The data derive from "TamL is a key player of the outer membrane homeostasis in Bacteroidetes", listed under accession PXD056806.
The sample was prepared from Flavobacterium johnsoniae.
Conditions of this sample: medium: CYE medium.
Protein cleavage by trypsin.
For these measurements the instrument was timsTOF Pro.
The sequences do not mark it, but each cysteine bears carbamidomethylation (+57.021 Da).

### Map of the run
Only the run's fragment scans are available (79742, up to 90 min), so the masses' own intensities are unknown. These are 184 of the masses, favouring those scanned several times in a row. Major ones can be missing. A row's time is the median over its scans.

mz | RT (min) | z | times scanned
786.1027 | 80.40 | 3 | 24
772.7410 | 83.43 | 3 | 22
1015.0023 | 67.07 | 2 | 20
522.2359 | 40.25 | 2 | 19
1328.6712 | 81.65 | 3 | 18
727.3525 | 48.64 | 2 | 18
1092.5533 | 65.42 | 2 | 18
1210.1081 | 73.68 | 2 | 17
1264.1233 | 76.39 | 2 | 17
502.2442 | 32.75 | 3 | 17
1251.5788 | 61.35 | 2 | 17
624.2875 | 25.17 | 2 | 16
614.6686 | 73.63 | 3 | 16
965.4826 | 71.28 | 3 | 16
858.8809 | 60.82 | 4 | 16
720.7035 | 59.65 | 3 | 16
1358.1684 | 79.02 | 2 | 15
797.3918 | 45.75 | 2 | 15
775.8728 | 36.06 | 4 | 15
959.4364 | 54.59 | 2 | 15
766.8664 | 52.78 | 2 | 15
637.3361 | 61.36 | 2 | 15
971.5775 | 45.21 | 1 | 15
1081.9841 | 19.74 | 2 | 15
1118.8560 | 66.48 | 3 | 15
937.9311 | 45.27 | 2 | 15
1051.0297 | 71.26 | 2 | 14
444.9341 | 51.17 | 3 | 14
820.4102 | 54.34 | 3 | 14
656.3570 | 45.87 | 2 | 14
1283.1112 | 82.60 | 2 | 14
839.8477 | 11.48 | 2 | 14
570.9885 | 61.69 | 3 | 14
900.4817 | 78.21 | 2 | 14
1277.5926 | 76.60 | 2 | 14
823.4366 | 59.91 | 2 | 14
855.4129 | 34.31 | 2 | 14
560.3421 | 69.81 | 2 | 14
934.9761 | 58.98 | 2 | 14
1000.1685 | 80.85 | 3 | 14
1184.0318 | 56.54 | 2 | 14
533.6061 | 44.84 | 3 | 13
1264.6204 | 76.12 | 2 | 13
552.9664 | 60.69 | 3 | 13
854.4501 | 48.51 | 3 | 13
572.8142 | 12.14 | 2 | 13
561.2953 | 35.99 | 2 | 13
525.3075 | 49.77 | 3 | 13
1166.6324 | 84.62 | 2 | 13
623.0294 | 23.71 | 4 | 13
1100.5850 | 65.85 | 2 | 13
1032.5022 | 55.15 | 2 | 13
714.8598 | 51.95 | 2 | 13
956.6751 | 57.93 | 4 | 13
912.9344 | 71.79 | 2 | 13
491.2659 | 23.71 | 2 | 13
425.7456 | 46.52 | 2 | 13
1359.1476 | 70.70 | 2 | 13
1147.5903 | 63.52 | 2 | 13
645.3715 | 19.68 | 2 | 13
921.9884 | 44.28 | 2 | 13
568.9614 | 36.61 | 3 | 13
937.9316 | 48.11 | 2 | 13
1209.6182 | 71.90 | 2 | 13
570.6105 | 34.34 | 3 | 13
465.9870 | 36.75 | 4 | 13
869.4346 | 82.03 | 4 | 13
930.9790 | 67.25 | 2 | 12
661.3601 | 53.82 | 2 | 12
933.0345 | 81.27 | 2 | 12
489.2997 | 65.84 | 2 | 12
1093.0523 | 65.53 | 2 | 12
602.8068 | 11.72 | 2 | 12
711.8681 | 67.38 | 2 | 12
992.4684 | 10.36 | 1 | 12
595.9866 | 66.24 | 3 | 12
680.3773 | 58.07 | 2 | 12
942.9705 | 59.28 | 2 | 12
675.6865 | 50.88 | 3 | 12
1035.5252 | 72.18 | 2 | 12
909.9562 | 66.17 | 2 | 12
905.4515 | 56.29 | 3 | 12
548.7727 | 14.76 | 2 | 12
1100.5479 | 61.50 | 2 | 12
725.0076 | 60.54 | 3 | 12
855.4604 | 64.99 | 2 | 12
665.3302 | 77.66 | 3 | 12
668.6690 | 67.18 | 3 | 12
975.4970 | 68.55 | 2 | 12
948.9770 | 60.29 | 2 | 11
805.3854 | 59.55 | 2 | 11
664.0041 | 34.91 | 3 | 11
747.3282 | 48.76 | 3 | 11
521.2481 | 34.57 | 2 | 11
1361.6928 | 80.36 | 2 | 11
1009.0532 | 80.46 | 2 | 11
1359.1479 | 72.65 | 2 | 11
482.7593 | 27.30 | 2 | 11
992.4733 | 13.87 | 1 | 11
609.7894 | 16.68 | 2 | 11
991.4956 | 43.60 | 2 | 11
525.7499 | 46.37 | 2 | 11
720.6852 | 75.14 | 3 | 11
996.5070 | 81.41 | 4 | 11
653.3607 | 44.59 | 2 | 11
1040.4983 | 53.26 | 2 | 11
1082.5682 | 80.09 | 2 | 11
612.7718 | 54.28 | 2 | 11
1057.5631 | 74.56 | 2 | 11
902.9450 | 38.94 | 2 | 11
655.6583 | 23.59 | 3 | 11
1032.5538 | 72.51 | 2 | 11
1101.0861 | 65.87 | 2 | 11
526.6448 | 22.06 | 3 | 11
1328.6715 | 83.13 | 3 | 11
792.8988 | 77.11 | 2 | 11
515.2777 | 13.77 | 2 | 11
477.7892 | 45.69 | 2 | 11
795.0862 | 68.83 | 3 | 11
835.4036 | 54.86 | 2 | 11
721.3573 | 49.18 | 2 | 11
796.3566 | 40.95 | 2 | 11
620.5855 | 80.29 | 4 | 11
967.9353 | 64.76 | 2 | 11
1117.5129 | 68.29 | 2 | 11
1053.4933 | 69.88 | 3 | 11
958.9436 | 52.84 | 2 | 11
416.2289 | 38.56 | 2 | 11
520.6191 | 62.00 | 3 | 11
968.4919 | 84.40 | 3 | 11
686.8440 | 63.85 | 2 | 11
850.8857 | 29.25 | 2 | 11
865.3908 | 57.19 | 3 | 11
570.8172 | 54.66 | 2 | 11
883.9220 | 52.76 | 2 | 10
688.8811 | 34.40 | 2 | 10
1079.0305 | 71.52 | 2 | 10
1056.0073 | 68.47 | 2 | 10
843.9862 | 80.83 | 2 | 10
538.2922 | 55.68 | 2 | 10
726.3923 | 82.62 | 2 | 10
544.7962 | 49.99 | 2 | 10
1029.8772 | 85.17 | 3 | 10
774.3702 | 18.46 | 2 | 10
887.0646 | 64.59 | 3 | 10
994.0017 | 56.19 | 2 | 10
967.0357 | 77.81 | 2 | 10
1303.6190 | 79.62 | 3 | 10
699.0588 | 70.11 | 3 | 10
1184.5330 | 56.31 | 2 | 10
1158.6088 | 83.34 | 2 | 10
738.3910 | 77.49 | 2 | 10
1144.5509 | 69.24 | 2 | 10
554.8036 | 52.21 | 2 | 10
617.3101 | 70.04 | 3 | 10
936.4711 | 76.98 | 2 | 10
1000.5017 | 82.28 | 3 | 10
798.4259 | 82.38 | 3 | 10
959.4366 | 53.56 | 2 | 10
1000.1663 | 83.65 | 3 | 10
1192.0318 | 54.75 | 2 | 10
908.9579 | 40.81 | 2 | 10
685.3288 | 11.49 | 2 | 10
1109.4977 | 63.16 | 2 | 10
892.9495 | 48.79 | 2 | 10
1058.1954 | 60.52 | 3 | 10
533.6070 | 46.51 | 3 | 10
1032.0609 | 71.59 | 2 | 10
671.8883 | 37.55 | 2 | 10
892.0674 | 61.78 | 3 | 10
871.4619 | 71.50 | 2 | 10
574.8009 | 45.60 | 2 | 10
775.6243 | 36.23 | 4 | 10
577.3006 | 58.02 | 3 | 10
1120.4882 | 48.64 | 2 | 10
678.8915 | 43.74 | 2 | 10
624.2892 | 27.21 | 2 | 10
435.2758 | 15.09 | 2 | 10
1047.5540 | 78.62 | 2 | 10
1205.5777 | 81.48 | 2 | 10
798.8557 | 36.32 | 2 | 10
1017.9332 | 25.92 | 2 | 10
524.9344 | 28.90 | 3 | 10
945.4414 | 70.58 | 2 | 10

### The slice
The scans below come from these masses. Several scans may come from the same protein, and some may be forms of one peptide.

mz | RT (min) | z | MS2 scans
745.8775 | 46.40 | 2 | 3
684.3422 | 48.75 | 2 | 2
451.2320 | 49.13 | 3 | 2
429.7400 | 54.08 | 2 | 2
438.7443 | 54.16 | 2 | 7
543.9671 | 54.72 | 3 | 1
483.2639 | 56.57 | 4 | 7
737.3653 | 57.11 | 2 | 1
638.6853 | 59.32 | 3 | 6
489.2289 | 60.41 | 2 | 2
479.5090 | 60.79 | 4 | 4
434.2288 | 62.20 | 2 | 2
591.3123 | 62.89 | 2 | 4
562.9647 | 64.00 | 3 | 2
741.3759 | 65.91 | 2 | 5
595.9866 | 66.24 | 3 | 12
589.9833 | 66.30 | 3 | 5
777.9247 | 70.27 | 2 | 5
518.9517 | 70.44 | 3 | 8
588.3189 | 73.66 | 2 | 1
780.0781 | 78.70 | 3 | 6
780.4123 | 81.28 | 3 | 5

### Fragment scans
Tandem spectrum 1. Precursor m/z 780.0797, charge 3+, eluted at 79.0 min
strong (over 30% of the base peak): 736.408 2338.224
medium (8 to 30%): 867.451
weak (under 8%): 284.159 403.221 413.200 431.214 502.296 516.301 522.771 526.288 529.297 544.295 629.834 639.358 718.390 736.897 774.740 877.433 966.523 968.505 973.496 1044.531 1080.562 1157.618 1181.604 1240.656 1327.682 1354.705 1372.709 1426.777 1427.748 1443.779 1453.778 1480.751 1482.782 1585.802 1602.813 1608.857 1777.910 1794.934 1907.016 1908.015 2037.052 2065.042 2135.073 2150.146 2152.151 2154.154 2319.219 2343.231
Leading candidate: TSLEIWKDALTNVMPHVEVR
Match probability: 99%
Competing matches: -
Marked peaks:
- b3-H2O, 284.159
- a4, 403.221
- b4-H2O, 413.200
- b4, 431.214
- y4, 502.296
- a5, 516.301
- b9 2+, 522.771
- b5-H2O, 526.288
- b5, 544.295
- b11 2+, 629.834
- y5, 639.358
- y6-H2O, 718.390
- y6, 736.408
- y7, 867.451
- y8, 966.523
- b17 2+, 968.505
- b8, 973.496
- b9, 1044.531
- y9, 1080.562
- b10, 1157.618
- y10, 1181.604
- b11-H2O, 1240.656
- b12-H2O, 1354.705
- b12, 1372.709
- b13-H2O, 1453.778
- y13, 1480.751
- b14-NH3, 1585.802
- b14, 1602.813
- y14, 1608.857
- y15-NH3, 1777.910
- y15, 1794.934
- y16, 1908.015
- y17, 2037.052
- b18, 2065.042
- y18, 2150.146
- p, 2338.224

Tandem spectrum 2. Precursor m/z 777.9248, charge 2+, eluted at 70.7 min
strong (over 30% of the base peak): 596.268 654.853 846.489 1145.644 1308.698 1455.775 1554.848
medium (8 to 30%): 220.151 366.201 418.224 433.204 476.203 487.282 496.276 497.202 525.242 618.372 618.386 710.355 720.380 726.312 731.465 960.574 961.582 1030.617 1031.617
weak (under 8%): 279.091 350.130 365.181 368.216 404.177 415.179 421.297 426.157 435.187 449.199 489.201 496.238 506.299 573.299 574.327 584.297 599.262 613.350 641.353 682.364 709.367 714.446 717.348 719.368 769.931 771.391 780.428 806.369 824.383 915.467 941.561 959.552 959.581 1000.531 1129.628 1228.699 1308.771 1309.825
Leading candidate: VFYDAIDIIETKK
Match probability: 99%
Competing matches: -
Marked peaks:
- int. DAID, 415.179
- y4-H2O, 487.282
- int. FYDA, 497.202
- b4, 525.242
- b5, 596.268
- y5, 618.386
- y11 2+, 654.853
- b6, 709.367
- y6-NH3, 714.446
- y6, 731.465
- b7-H2O, 806.369
- b7, 824.383
- y7, 846.489
- y8-H2O, 941.561
- y8, 959.581
- y9, 1030.617
- y10, 1145.644
- y11, 1308.698
- y12, 1455.775
- p, 1554.848

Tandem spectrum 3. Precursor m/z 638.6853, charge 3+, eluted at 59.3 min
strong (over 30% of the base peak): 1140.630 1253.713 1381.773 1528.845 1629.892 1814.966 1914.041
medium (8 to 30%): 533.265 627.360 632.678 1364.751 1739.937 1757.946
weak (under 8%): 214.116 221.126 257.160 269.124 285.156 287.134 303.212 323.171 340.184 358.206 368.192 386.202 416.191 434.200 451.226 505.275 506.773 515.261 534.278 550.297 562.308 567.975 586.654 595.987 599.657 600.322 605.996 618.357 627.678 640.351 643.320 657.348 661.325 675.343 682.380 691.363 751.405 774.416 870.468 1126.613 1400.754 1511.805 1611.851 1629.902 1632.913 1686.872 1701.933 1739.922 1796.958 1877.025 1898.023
Leading candidate: VGGATFQIPMQIRPDRK
Match probability: 99%
Competing matches: -
Marked peaks:
- b3, 214.116
- a4, 257.160
- b4, 285.156
- int. GGAT, 287.134
- y2, 303.212
- a5, 358.206
- b5-H2O, 368.192
- b5, 386.202
- a6, 505.275
- b6-H2O, 515.261
- b6, 533.265
- y9-NH3 2+, 562.308
- y15 3+, 586.654
- y10-H2O 2+, 618.357
- y10 2+, 627.360
- p-H2O 3+, 632.678
- b7-H2O, 643.320
- b7, 661.325
- y11-H2O 2+, 682.380
- b13-H2O 2+, 691.363
- b8, 774.416
- y15-H2O 2+, 870.468
- y9, 1140.630
- y10, 1253.713
- y11-NH3, 1364.751
- y11, 1381.773
- y12-NH3, 1511.805
- y12, 1528.845
- b15, 1611.851
- y13, 1629.892
- y15-H2O, 1739.937
- y15, 1757.946
- y16-H2O, 1796.958
- y16, 1814.966
- p, 1914.041

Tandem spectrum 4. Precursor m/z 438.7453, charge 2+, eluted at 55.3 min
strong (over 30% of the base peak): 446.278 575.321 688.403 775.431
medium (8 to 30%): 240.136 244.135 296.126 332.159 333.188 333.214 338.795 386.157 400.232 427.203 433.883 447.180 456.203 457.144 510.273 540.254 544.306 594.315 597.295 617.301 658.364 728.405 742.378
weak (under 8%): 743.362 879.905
Relative to scan 1, this peptide measures about 1461.74 Da lighter. The peaks in common include that scan's b5. Moved by the same mass: that scan's y15 to 333.188 (y2 here), y16 to 446.278 (y3 here), y17 to 575.321 (y4 here), y18 to 688.403 (y5 here).
Leading candidate: TSLEIWK
Match probability: 99%
Competing matches: -
Marked peaks:
- y2, 333.188
- y3, 446.278
- b5, 544.306
- y4, 575.321
- y5, 688.403
- y6, 775.431

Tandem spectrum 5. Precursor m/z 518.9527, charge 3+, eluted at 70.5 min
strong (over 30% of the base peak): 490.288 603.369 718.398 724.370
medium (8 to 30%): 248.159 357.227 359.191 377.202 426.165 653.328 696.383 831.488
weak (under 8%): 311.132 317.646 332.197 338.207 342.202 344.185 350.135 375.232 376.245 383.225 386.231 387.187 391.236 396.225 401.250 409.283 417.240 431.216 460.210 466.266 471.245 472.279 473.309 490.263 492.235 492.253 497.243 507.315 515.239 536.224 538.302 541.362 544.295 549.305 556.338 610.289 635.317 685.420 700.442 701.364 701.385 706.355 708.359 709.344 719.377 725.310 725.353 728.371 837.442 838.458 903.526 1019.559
Leading candidate: KVFYDAIDIIETK
Match probability: 99%
Competing matches: -
Marked peaks:
- y2, 248.159
- int. IDI, 342.202
- int. YDA, 350.135
- b3-H2O, 357.227
- y3-H2O, 359.191
- b3, 375.232
- y3, 377.202
- int. FYD, 426.165
- int. DIIE, 471.245
- y4-H2O, 472.279
- y4, 490.288
- b4, 538.302
- y5, 603.369
- b5-H2O, 635.317
- b5, 653.328
- y6-NH3, 701.364
- b6-H2O, 706.355
- y6, 718.398
- b6, 724.370
- y7, 831.488
- b7, 837.442

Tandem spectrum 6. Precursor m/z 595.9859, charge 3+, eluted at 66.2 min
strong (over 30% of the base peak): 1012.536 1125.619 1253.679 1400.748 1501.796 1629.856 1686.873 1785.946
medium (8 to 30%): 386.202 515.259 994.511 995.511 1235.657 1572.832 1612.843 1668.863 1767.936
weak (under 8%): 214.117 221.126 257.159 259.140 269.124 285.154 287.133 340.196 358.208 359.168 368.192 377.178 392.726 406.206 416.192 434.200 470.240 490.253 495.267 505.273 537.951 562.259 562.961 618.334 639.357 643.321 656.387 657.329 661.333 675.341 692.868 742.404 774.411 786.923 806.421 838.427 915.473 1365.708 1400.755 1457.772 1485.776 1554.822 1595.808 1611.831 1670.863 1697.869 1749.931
Against scan 3, the neutral mass is about 128.10 Da lighter. The peaks in common include scan 3's b3, b4, b5, b7, b8 and b15. Moved by the same mass: that scan's y9 to 1012.536 (y8 here), y10 to 1125.619 (y9 here), y11 to 1253.679 (y10 here), y12 to 1400.748 (y11 here), y13 to 1501.796 (y12 here).
Leading candidate: VGGATFQIPMQIRPDR
Match probability: 99%
Competing matches: -
Marked peaks:
- b3, 214.117
- a4, 257.159
- b4, 285.154
- int. GGAT, 287.133
- a5, 358.208
- b5-H2O, 368.192
- b5, 386.202
- y6 2+, 392.726
- int. QIPM, 470.240
- b6-H2O, 515.259
- y15 3+, 562.961
- y10-H2O 2+, 618.334
- y5-NH3, 639.357
- b7-H2O, 643.321
- y5, 656.387
- b7, 661.333
- y12-H2O 2+, 742.404
- b8, 774.411
- y13 2+, 786.923
- b15 2+, 806.421
- y7, 915.473
- y8-NH3, 995.511
- y8, 1012.536
- y9, 1125.619
- y10-H2O, 1235.657
- y10, 1253.679
- y11, 1400.748
- y12, 1501.796
- y13-H2O, 1554.822
- y13, 1572.832
- b15, 1611.831
- y14-NH3, 1612.843
- y14, 1629.856
- y15-H2O, 1668.863
- y15, 1686.873
- p, 1785.946

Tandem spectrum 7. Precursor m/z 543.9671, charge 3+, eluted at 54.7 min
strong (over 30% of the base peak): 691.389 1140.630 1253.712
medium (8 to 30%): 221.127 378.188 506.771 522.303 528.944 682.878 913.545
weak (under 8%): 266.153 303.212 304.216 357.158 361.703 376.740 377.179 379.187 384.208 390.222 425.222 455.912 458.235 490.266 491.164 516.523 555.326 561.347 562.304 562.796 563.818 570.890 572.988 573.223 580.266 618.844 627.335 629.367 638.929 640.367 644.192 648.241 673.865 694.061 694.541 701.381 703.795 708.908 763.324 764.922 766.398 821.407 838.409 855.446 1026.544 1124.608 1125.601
Relative to scan 3, this peptide measures about 284.15 Da lighter. Recurring here: that scan's y2, y9 and y10. Moved by the same mass: that scan's b7 to 377.179 (b3 here), b8 to 490.266 (b4 here).
Leading candidate: TFQIPMQIRPDRK
Match probability: 85%
Competing matches: -
Marked peaks:
- a2, 221.127
- y2, 303.212
- int. PMQ, 357.158
- b3, 377.179
- b4, 490.266
- y9-NH3 2+, 562.304
- y10-NH3 2+, 618.844
- y11-NH3 2+, 682.878
- y11 2+, 691.389
- y12 2+, 764.922
- y8-NH3, 1026.544
- y9, 1140.630
- y10, 1253.712

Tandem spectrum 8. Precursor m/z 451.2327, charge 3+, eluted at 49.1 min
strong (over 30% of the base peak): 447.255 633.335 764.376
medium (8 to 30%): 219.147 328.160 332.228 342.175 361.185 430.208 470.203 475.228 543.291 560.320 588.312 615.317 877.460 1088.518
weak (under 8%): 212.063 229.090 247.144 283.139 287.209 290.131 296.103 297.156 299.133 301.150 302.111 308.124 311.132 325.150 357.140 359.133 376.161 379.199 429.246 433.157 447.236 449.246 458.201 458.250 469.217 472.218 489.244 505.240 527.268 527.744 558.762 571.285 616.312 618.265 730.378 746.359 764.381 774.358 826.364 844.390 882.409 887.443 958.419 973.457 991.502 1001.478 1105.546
Leading candidate: FVNNLMWDGKK
Match probability: 99%
Competing matches: -
Marked peaks:
- a2, 219.147
- int. NN, 229.090
- b2, 247.144
- int. DGK, 301.150
- int. WD, 302.111
- int. VNN, 328.160
- y3, 332.228
- int. NNL, 342.175
- int. WDG, 359.133
- b3, 361.185
- y4-H2O, 429.246
- int. MWD, 433.157
- a4, 447.236
- y4, 447.255
- b4-NH3, 458.201
- b4, 475.228
- a5, 560.320
- b5-NH3, 571.285
- b5, 588.312
- y5-NH3, 616.312
- y5, 633.335
- y6-H2O, 746.359
- y6, 764.376
- y7, 877.460
- y8, 991.502
- y9-NH3, 1088.518
- y9, 1105.546

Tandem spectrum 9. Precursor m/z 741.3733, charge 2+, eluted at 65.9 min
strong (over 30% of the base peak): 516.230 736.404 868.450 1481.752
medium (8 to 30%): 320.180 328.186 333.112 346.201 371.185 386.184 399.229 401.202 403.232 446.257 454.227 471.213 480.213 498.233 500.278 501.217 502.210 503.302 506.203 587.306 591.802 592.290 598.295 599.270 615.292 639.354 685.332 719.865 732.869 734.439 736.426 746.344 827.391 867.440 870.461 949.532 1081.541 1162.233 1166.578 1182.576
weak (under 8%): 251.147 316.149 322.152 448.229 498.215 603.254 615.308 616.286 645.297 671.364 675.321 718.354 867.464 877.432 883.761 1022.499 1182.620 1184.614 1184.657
Compared with scan 1, this peptide measures about 856.49 Da lighter. Recurring here: that scan's y5, y6 and y7. Moved by the same mass: that scan's b12 to 516.230 (b5 here), b14 to 746.344 (b7 here).
Leading candidate: DALTN[Deamidated]VMPHVEVR
Match probability: 99%
Competing matches: -
Marked peaks:
- int. TN[Deamidated]V, 316.149
- int. VEV, 328.186
- b4, 401.202
- y3, 403.232
- b5-H2O, 498.215
- b5, 516.230
- y10 2+, 591.802
- b6, 615.292
- y5, 639.354
- p-NH3 2+, 732.869
- y6, 736.404
- b7, 746.344
- y7, 867.440
- y7 M+1, 868.450
- y9, 1081.541
- y10, 1182.576

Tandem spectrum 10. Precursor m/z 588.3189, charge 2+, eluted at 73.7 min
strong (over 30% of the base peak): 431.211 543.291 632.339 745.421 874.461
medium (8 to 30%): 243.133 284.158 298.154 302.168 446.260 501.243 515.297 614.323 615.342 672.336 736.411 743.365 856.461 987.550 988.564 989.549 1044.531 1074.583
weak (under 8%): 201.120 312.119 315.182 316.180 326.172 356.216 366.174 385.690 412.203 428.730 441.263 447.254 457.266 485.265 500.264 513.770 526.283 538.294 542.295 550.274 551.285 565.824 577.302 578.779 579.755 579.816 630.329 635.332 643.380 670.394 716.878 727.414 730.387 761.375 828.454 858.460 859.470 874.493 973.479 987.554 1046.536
Against scan 4, the neutral mass is about 299.15 Da heavier. Moved by the same mass: that scan's y2 to 632.339 (y5 here), y3 to 745.421 (y6 here), y4 to 874.461 (y7 here), y5 to 987.550 (y8 here), y6 to 1074.583 (y9 here).
Leading candidate: TSLEIWKDAL
Match probability: 99%
Competing matches: -
Marked peaks:
- int. LE, 243.133
- b3-H2O, 284.158
- b3, 302.168
- int. WK, 315.182
- int. LEI, 356.216
- y7-H2O 2+, 428.730
- b4, 431.211
- y4, 446.260
- y8-H2O 2+, 485.265
- int. WKDA, 501.243
- b9-H2O 2+, 513.770
- b5-H2O, 526.283
- int. LEIW, 542.295
- int. IWKD, 543.291
- y5-H2O, 614.323
- y5, 632.339
- y6-H2O, 727.414
- y6, 745.421
- y7-H2O, 856.461
- b7, 858.460
- b7 M+1, 859.470
- y7, 874.461
- y8, 987.550
- b9, 1044.531
- y9, 1074.583

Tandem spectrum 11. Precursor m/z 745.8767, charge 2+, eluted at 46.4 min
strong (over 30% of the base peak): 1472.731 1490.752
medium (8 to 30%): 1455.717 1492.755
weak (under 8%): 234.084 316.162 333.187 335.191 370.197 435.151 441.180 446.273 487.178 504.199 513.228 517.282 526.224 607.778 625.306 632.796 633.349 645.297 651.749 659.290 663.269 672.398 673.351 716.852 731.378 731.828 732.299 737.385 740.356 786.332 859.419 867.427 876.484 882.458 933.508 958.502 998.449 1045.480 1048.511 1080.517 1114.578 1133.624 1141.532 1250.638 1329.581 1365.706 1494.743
Leading candidate: QNDEKTSLEIWK
Match probability: 90%
Competing matches: -
Marked peaks:
- y2-NH3, 316.162
- y2, 333.187
- y3, 446.273
- b4, 487.178
- b7-NH3, 786.332
- y7, 876.484
- b9, 1045.480
- y9, 1133.624
- b10-NH3, 1141.532
- p, 1490.752

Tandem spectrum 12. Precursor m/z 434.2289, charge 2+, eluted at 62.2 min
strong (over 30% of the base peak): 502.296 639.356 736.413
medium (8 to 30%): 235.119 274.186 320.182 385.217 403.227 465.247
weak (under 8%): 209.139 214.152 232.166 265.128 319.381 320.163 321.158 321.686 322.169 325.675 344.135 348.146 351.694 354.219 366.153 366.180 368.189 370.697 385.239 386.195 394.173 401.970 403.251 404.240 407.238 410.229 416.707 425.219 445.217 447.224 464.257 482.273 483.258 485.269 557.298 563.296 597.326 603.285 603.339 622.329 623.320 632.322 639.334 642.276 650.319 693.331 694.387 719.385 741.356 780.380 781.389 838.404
Relative to scan 1, this peptide measures about 1470.77 Da lighter. Shared peaks include scan 1's y4, y5 and y6.
Leading candidate: MPHVEVR
Match probability: 99%
Competing matches: -
Marked peaks:
- int. PH, 235.119
- y2, 274.186
- y5 2+, 320.182
- b3-H2O, 348.146
- b3, 366.153
- y3-H2O, 385.217
- y3, 403.227
- p-H2O 2+, 425.219
- b4-H2O, 447.224
- int. HVEV, 465.247
- y4-NH3, 485.269
- y4, 502.296
- y5-NH3, 622.329
- y5, 639.356
- b6, 693.331
- y6-NH3, 719.385
- y6, 736.413

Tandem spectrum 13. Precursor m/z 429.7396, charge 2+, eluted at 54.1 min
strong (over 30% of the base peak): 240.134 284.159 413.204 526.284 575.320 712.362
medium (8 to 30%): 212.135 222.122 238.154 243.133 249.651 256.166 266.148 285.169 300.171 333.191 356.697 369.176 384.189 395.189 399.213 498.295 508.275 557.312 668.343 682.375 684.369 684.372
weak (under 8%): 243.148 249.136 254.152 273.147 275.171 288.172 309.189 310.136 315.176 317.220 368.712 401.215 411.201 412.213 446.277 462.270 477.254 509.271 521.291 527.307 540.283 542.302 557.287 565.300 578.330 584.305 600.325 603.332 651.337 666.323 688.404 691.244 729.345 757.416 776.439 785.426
Compared with scan 4, the neutral mass is about 18.01 Da lighter. The peaks in common include scan 4's y2, y3, y4 and y5. Moved by the same mass: that scan's b5 to 526.284, y6 to 757.416.
Leading candidate: TS[Dehydrated]LEIWK
Match probability: 60%
Competing matches: T[Dehydrated]SLEIWK (30%)
Too few site-determining ions to place the modification firmly.
Marked peaks for the leading candidate:
- int. LE, 243.133
- a3, 256.166
- b3-H2O, 266.148
- b3, 284.159
- int. IW, 300.171
- y2, 333.191
- b4-H2O, 395.189
- b4, 413.204
- y3, 446.277
- a5, 498.295
- b5-H2O, 508.275
- b5, 526.284
- y4-H2O, 557.312
- y4, 575.320
- a6, 684.369
- y5, 688.404
- b6, 712.362
- y6, 757.416

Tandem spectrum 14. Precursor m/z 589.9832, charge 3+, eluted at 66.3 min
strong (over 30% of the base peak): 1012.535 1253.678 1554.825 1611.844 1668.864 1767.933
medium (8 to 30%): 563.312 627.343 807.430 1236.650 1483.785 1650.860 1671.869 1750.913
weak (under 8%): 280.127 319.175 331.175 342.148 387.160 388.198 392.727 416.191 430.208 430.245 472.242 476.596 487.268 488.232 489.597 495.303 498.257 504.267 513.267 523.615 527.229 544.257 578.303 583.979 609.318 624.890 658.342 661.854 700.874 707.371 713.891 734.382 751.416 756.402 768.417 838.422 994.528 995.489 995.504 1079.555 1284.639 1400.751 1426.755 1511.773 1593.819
Compared with scan 6, the neutral mass is about 18.01 Da lighter. Shared peaks include that scan's y6 2+, y8, y10 and y11. Moved by the same mass: scan 6's b8 to 756.402, b15 to 1593.819, y12 to 1483.785, y13 to 1554.825, y14 to 1611.844.
Leading candidate: VGGAT[Dehydrated]FQIPMQIRPDR
Match probability: 85%
Competing matches: -
Marked peaks:
- y6 2+, 392.727
- int. AT[Dehydrated]FQ, 430.208
- int. QIRP, 495.303
- y8-NH3 2+, 498.257
- y9 2+, 563.312
- p-H2O 3+, 583.979
- y10 2+, 627.343
- y11 2+, 700.874
- b8, 756.402
- y8-H2O, 994.528
- y8-NH3, 995.504
- y8, 1012.535
- y10-NH3, 1236.650
- y10, 1253.678
- y11, 1400.751
- y12, 1483.785
- y13, 1554.825
- b15, 1593.819
- y14, 1611.844
- y15-H2O, 1650.860
- y15, 1668.864
- p, 1767.933

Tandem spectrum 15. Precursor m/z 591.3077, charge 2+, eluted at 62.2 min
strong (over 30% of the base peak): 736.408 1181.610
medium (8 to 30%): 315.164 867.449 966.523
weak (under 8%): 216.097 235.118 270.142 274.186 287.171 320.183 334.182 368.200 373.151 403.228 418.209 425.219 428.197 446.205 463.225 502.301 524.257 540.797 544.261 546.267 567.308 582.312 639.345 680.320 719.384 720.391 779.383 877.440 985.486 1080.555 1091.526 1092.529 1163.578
Against scan 12, the neutral mass is about 314.16 Da heavier. The peaks in common include scan 12's y2, y3, y4, y5, y5 2+ and y6. Moved by the same mass: scan 12's b3 to 680.320 (b6 here).
Leading candidate: TNVMPHVEVR
Match probability: 99%
Competing matches: -
Marked peaks:
- b2, 216.097
- int. PH, 235.118
- y2, 274.186
- a3, 287.171
- b3, 315.164
- y5 2+, 320.183
- y3, 403.228
- a4, 418.209
- y7-H2O 2+, 425.219
- b4-H2O, 428.197
- b4, 446.205
- int. PHVE, 463.225
- y4, 502.301
- y5, 639.345
- b6, 680.320
- y6-NH3, 719.384
- y6, 736.408
- b7, 779.383
- y7, 867.449
- y8, 966.523
- y9, 1080.555
- p, 1181.610

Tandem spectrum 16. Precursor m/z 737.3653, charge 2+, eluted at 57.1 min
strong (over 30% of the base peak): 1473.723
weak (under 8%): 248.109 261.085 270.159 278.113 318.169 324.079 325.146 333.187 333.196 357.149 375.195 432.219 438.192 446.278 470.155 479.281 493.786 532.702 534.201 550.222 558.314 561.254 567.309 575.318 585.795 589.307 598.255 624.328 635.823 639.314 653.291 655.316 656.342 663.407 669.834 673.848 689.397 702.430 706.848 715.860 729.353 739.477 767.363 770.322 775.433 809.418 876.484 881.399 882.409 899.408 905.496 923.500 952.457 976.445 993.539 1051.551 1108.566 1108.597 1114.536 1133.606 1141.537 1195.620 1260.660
Relative to scan 11, this peptide measures about 17.02 Da lighter. The peaks in common include that scan's y2, y3, y7 and y9. Moved by the same mass: scan 11's b4 to 470.155.
Leading candidate: [Gln->pyro-Glu]-QNDEKTSLEIWK
Match probability: 99%
Competing matches: -
Marked peaks:
- b3-NH3, 324.079
- y2, 333.196
- y3, 446.278
- b4, 470.155
- y8-H2O 2+, 493.786
- y9-H2O 2+, 558.314
- y9 2+, 567.309
- y4, 575.318
- b5, 598.255
- b11-H2O 2+, 655.316
- y6, 775.433
- y7, 876.484
- b8-H2O, 881.399
- b8, 899.408
- y9, 1133.606
- b10, 1141.537
- p, 1473.723

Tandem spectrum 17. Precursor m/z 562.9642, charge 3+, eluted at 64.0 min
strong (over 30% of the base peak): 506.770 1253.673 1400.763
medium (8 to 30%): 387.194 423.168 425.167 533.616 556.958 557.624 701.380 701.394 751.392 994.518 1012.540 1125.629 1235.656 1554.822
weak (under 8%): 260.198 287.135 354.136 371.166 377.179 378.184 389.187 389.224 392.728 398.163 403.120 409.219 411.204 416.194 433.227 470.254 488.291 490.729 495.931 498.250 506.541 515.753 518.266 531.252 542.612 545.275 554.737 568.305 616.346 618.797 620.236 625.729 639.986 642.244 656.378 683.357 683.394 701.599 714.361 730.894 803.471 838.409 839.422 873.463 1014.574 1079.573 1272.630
Relative to scan 6, this peptide measures about 99.07 Da lighter. The peaks in common include scan 6's y5, y6 2+, y8, y9, y10 and y11. Shifted by that mass: scan 6's b5 to 287.135 (b4 here).
Leading candidate: GGATFQIPMQIRPDR
Match probability: 99%
Competing matches: -
Marked peaks:
- b4, 287.135
- int. TFQ, 377.179
- y3, 387.194
- y6 2+, 392.728
- b5-H2O, 416.194
- y8-NH3 2+, 498.250
- y8 2+, 506.770
- p-H2O 3+, 556.958
- y5, 656.378
- y12 2+, 751.392
- y8-H2O, 994.518
- y8, 1012.540
- y9, 1125.629
- y10-H2O, 1235.656
- y10, 1253.673
- y11, 1400.763
- y13-H2O, 1554.822

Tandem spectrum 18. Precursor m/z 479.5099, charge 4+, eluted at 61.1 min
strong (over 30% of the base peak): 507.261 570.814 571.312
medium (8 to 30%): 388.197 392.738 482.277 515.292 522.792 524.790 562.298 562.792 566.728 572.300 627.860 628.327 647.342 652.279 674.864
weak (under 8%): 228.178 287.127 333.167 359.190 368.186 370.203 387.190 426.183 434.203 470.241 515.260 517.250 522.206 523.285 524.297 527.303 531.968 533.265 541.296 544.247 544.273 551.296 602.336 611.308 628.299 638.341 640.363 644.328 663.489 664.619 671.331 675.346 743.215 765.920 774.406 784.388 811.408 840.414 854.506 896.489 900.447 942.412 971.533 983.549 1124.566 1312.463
Against scan 3, this peptide measures about 0.98 Da heavier. Shared peaks include scan 3's b6 and b8. Moved by the same mass, divided by the ion's charge: scan 3's y10 2+ to 627.860.
Leading candidate: VGGATFQIPMQ[Deamidated]IRPDRK
Match probability: 85%
Competing matches: -
Marked peaks:
- b5-H2O, 368.186
- y6 2+, 392.738
- int. QIPM, 470.241
- b6-H2O, 515.260
- y4, 515.292
- y8 2+, 522.792
- b6, 533.265
- y9-H2O 2+, 562.298
- y9-NH3 2+, 562.792
- y9 2+, 571.312
- y10 2+, 627.860
- b8, 774.406
- y7-NH3, 896.489
- y9-NH3, 1124.566

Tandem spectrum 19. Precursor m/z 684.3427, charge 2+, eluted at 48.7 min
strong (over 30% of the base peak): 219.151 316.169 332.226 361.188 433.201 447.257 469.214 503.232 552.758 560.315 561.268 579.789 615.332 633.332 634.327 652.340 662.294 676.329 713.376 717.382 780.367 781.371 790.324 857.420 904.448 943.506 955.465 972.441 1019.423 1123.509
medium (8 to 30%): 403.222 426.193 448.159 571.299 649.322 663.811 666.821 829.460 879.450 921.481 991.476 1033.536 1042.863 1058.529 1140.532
Relative to scan 8, this peptide measures about 15.99 Da heavier. The peaks in common include scan 8's b3, y3, y4 and y5. Moved by the same mass: scan 8's y6 to 780.367.
Leading candidate: FVNNLM[Oxidation]WDGKK
Match probability: 99%
Competing matches: -
Marked peaks:
- a2, 219.151
- y3, 332.226
- b3, 361.188
- y4, 447.257
- y9-NH3 2+, 552.758
- y9 2+, 561.268
- b5-NH3, 571.299
- y5-H2O, 615.332
- y5, 633.332
- p-CH4SO 2+, 652.340
- y6, 780.367
- b8-NH3, 1019.423

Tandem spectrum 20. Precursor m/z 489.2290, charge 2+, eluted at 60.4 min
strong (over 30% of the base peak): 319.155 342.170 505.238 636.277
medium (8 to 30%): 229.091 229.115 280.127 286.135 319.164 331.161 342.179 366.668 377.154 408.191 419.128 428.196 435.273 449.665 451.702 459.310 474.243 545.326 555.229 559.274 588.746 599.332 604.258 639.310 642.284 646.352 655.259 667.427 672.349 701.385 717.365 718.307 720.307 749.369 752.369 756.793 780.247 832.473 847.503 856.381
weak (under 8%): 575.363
Leading candidate: NNLMWDGK
Match probability: 95%
Competing matches: -
Marked peaks:
- b2, 229.091
- y3, 319.164
- b3, 342.179
- y6-NH3 2+, 366.668
- y4, 505.238
- y5, 636.277
- y6, 749.369

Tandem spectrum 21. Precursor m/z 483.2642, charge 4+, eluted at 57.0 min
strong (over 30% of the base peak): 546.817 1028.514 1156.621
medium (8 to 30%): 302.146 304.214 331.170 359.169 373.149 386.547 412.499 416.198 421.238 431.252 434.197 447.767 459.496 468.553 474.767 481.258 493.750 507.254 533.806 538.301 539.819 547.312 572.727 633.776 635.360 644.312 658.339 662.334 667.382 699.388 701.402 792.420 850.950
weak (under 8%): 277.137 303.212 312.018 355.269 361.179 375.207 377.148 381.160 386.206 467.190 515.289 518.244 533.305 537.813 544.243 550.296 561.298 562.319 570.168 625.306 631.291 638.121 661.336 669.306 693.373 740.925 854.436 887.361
Against scan 3, the neutral mass is about 15.99 Da heavier. The peaks in common include scan 3's b5, b7 and y2. Shifted by that mass, divided by the ion's charge: that scan's y9 to 1156.621, y10 2+ to 635.360.
Leading candidate: VGGATFQIPM[Oxidation]QIRPDRK
Match probability: 90%
Competing matches: -
Marked peaks:
- y2, 303.212
- b5, 386.206
- y7-H2O 2+, 447.767
- y4, 515.289
- y10 2+, 635.360
- b7-NH3, 644.312
- b7, 661.336
- y11 2+, 699.388
- b9-NH3, 854.436
- y9, 1156.621

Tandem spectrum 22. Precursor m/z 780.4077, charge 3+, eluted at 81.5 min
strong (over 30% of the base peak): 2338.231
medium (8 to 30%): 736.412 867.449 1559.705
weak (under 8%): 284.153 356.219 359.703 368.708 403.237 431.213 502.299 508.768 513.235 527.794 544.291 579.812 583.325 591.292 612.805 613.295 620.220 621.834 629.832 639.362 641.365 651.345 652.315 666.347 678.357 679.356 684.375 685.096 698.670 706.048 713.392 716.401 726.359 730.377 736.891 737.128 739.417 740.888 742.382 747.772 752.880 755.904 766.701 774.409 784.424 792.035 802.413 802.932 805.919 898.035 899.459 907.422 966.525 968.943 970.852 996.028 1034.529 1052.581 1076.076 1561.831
Compared with scan 1, the neutral mass is about 0.98 Da heavier. Recurring here: scan 1's b4, b5, b11 2+, y4, y5, y6, y7 and y8.
Leading candidate: TSLEIWKDALTN[Deamidated]VMPHVEVR
Match probability: 75%
Competing matches: -
Marked peaks:
- int. LEI, 356.219
- y6-H2O 2+, 359.703
- y6 2+, 368.708
- y3, 403.237
- b4, 431.213
- y4, 502.299
- b5, 544.291
- b11 2+, 629.832
- y5, 639.362
- b12-H2O 2+, 678.357
- b6, 730.377
- y6, 736.412
- b13 2+, 736.891
- p-H2O 3+, 774.409
- b14 2+, 802.413
- y7, 867.449
- y8, 966.525
- y18 2+, 1076.076

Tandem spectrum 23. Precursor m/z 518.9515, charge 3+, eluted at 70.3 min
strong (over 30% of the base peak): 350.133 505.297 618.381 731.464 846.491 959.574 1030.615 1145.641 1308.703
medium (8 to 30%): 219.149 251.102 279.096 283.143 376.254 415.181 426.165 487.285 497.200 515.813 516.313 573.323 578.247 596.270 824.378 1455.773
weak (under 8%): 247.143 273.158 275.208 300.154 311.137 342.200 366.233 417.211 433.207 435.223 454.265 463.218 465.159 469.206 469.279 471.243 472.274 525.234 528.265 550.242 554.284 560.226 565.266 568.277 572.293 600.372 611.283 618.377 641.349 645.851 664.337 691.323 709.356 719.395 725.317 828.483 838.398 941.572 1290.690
The same neutral mass as scan 2, at another charge and at about the same time. Shared peaks include scan 2's y5, y6, y7, y8, y9, y10, y11 and y12.
Leading candidate: VFYDAIDIIETKK
Match probability: 99%
Competing matches: -
Marked peaks:
- a2, 219.149
- b2, 247.143
- int. YD-CO, 251.102
- y2, 275.208
- int. YD, 279.096
- int. FY-CO, 283.143
- int. DAI, 300.154
- int. FY, 311.137
- int. IDI, 342.200
- int. YDA, 350.133
- y6 2+, 366.233
- y3, 376.254
- int. DAID, 415.181
- int. FYD, 426.165
- int. YDAI, 463.218
- int. DIIE, 471.243
- int. IETK, 472.274
- y4-H2O, 487.285
- int. FYDA, 497.200
- y4, 505.297
- y9 2+, 515.813
- y9 2+ M+1, 516.313
- b4, 525.234
- a5, 568.277
- y10 2+, 573.323
- b5, 596.270
- y5-H2O, 600.372
- y5, 618.381
- y11-H2O 2+, 645.851
- b6, 709.356
- y6, 731.464
- b7, 824.378
- y7-H2O, 828.483
- y7, 846.491
- y8-H2O, 941.572
- y8, 959.574
- y9, 1030.615
- y10, 1145.641
- y11-H2O, 1290.690
- y11, 1308.703
- y12, 1455.773

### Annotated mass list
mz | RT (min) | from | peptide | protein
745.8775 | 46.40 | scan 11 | QNDEKTSLEIWK | rpsG
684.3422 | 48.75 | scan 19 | FVNNLM[Oxidation]WDGKK | rpsG
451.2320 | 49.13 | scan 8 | FVNNLMWDGKK | rpsG
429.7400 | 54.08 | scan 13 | TS[Dehydrated]LEIWK (site uncertain) | rpsG
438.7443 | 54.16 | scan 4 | TSLEIWK | rpsG
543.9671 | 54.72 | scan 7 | TFQIPMQIRPDRK | rpsG
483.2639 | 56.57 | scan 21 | VGGATFQIPM[Oxidation]QIRPDRK | rpsG
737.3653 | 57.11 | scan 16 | [Gln->pyro-Glu]-QNDEKTSLEIWK | rpsG
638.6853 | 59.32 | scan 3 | VGGATFQIPMQIRPDRK | rpsG
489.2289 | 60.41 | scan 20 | NNLMWDGK | rpsG
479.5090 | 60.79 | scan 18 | VGGATFQIPMQ[Deamidated]IRPDRK | rpsG
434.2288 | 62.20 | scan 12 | MPHVEVR | rpsG
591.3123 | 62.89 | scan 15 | TNVMPHVEVR | rpsG
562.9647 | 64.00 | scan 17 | GGATFQIPMQIRPDR | rpsG
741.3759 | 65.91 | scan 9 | DALTN[Deamidated]VMPHVEVR | rpsG
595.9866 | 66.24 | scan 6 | VGGATFQIPMQIRPDR | rpsG
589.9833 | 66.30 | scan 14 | VGGAT[Dehydrated]FQIPMQIRPDR | rpsG
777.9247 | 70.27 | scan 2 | VFYDAIDIIETKK | rpsG
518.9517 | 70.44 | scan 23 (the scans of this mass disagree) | VFYDAIDIIETKK | rpsG
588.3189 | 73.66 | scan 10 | TSLEIWKDAL | rpsG
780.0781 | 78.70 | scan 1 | TSLEIWKDALTNVMPHVEVR | rpsG
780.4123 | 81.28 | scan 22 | TSLEIWKDALTN[Deamidated]VMPHVEVR (uncertain) | rpsG, if the peptide is right

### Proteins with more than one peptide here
- Scans 1, 2, 3, 4, 5, 6, 7, 8, 9, 10, 11, 12, 13, 14, 15, 16, 17, 18, 19, 20, 21 and 23: 15 peptides of Small ribosomal subunit protein uS7 (rpsG, A5FMY4). These scans cover residues 25-35, 40-78 and 82-98 of its 158 residues. Scan 22 may belong here too.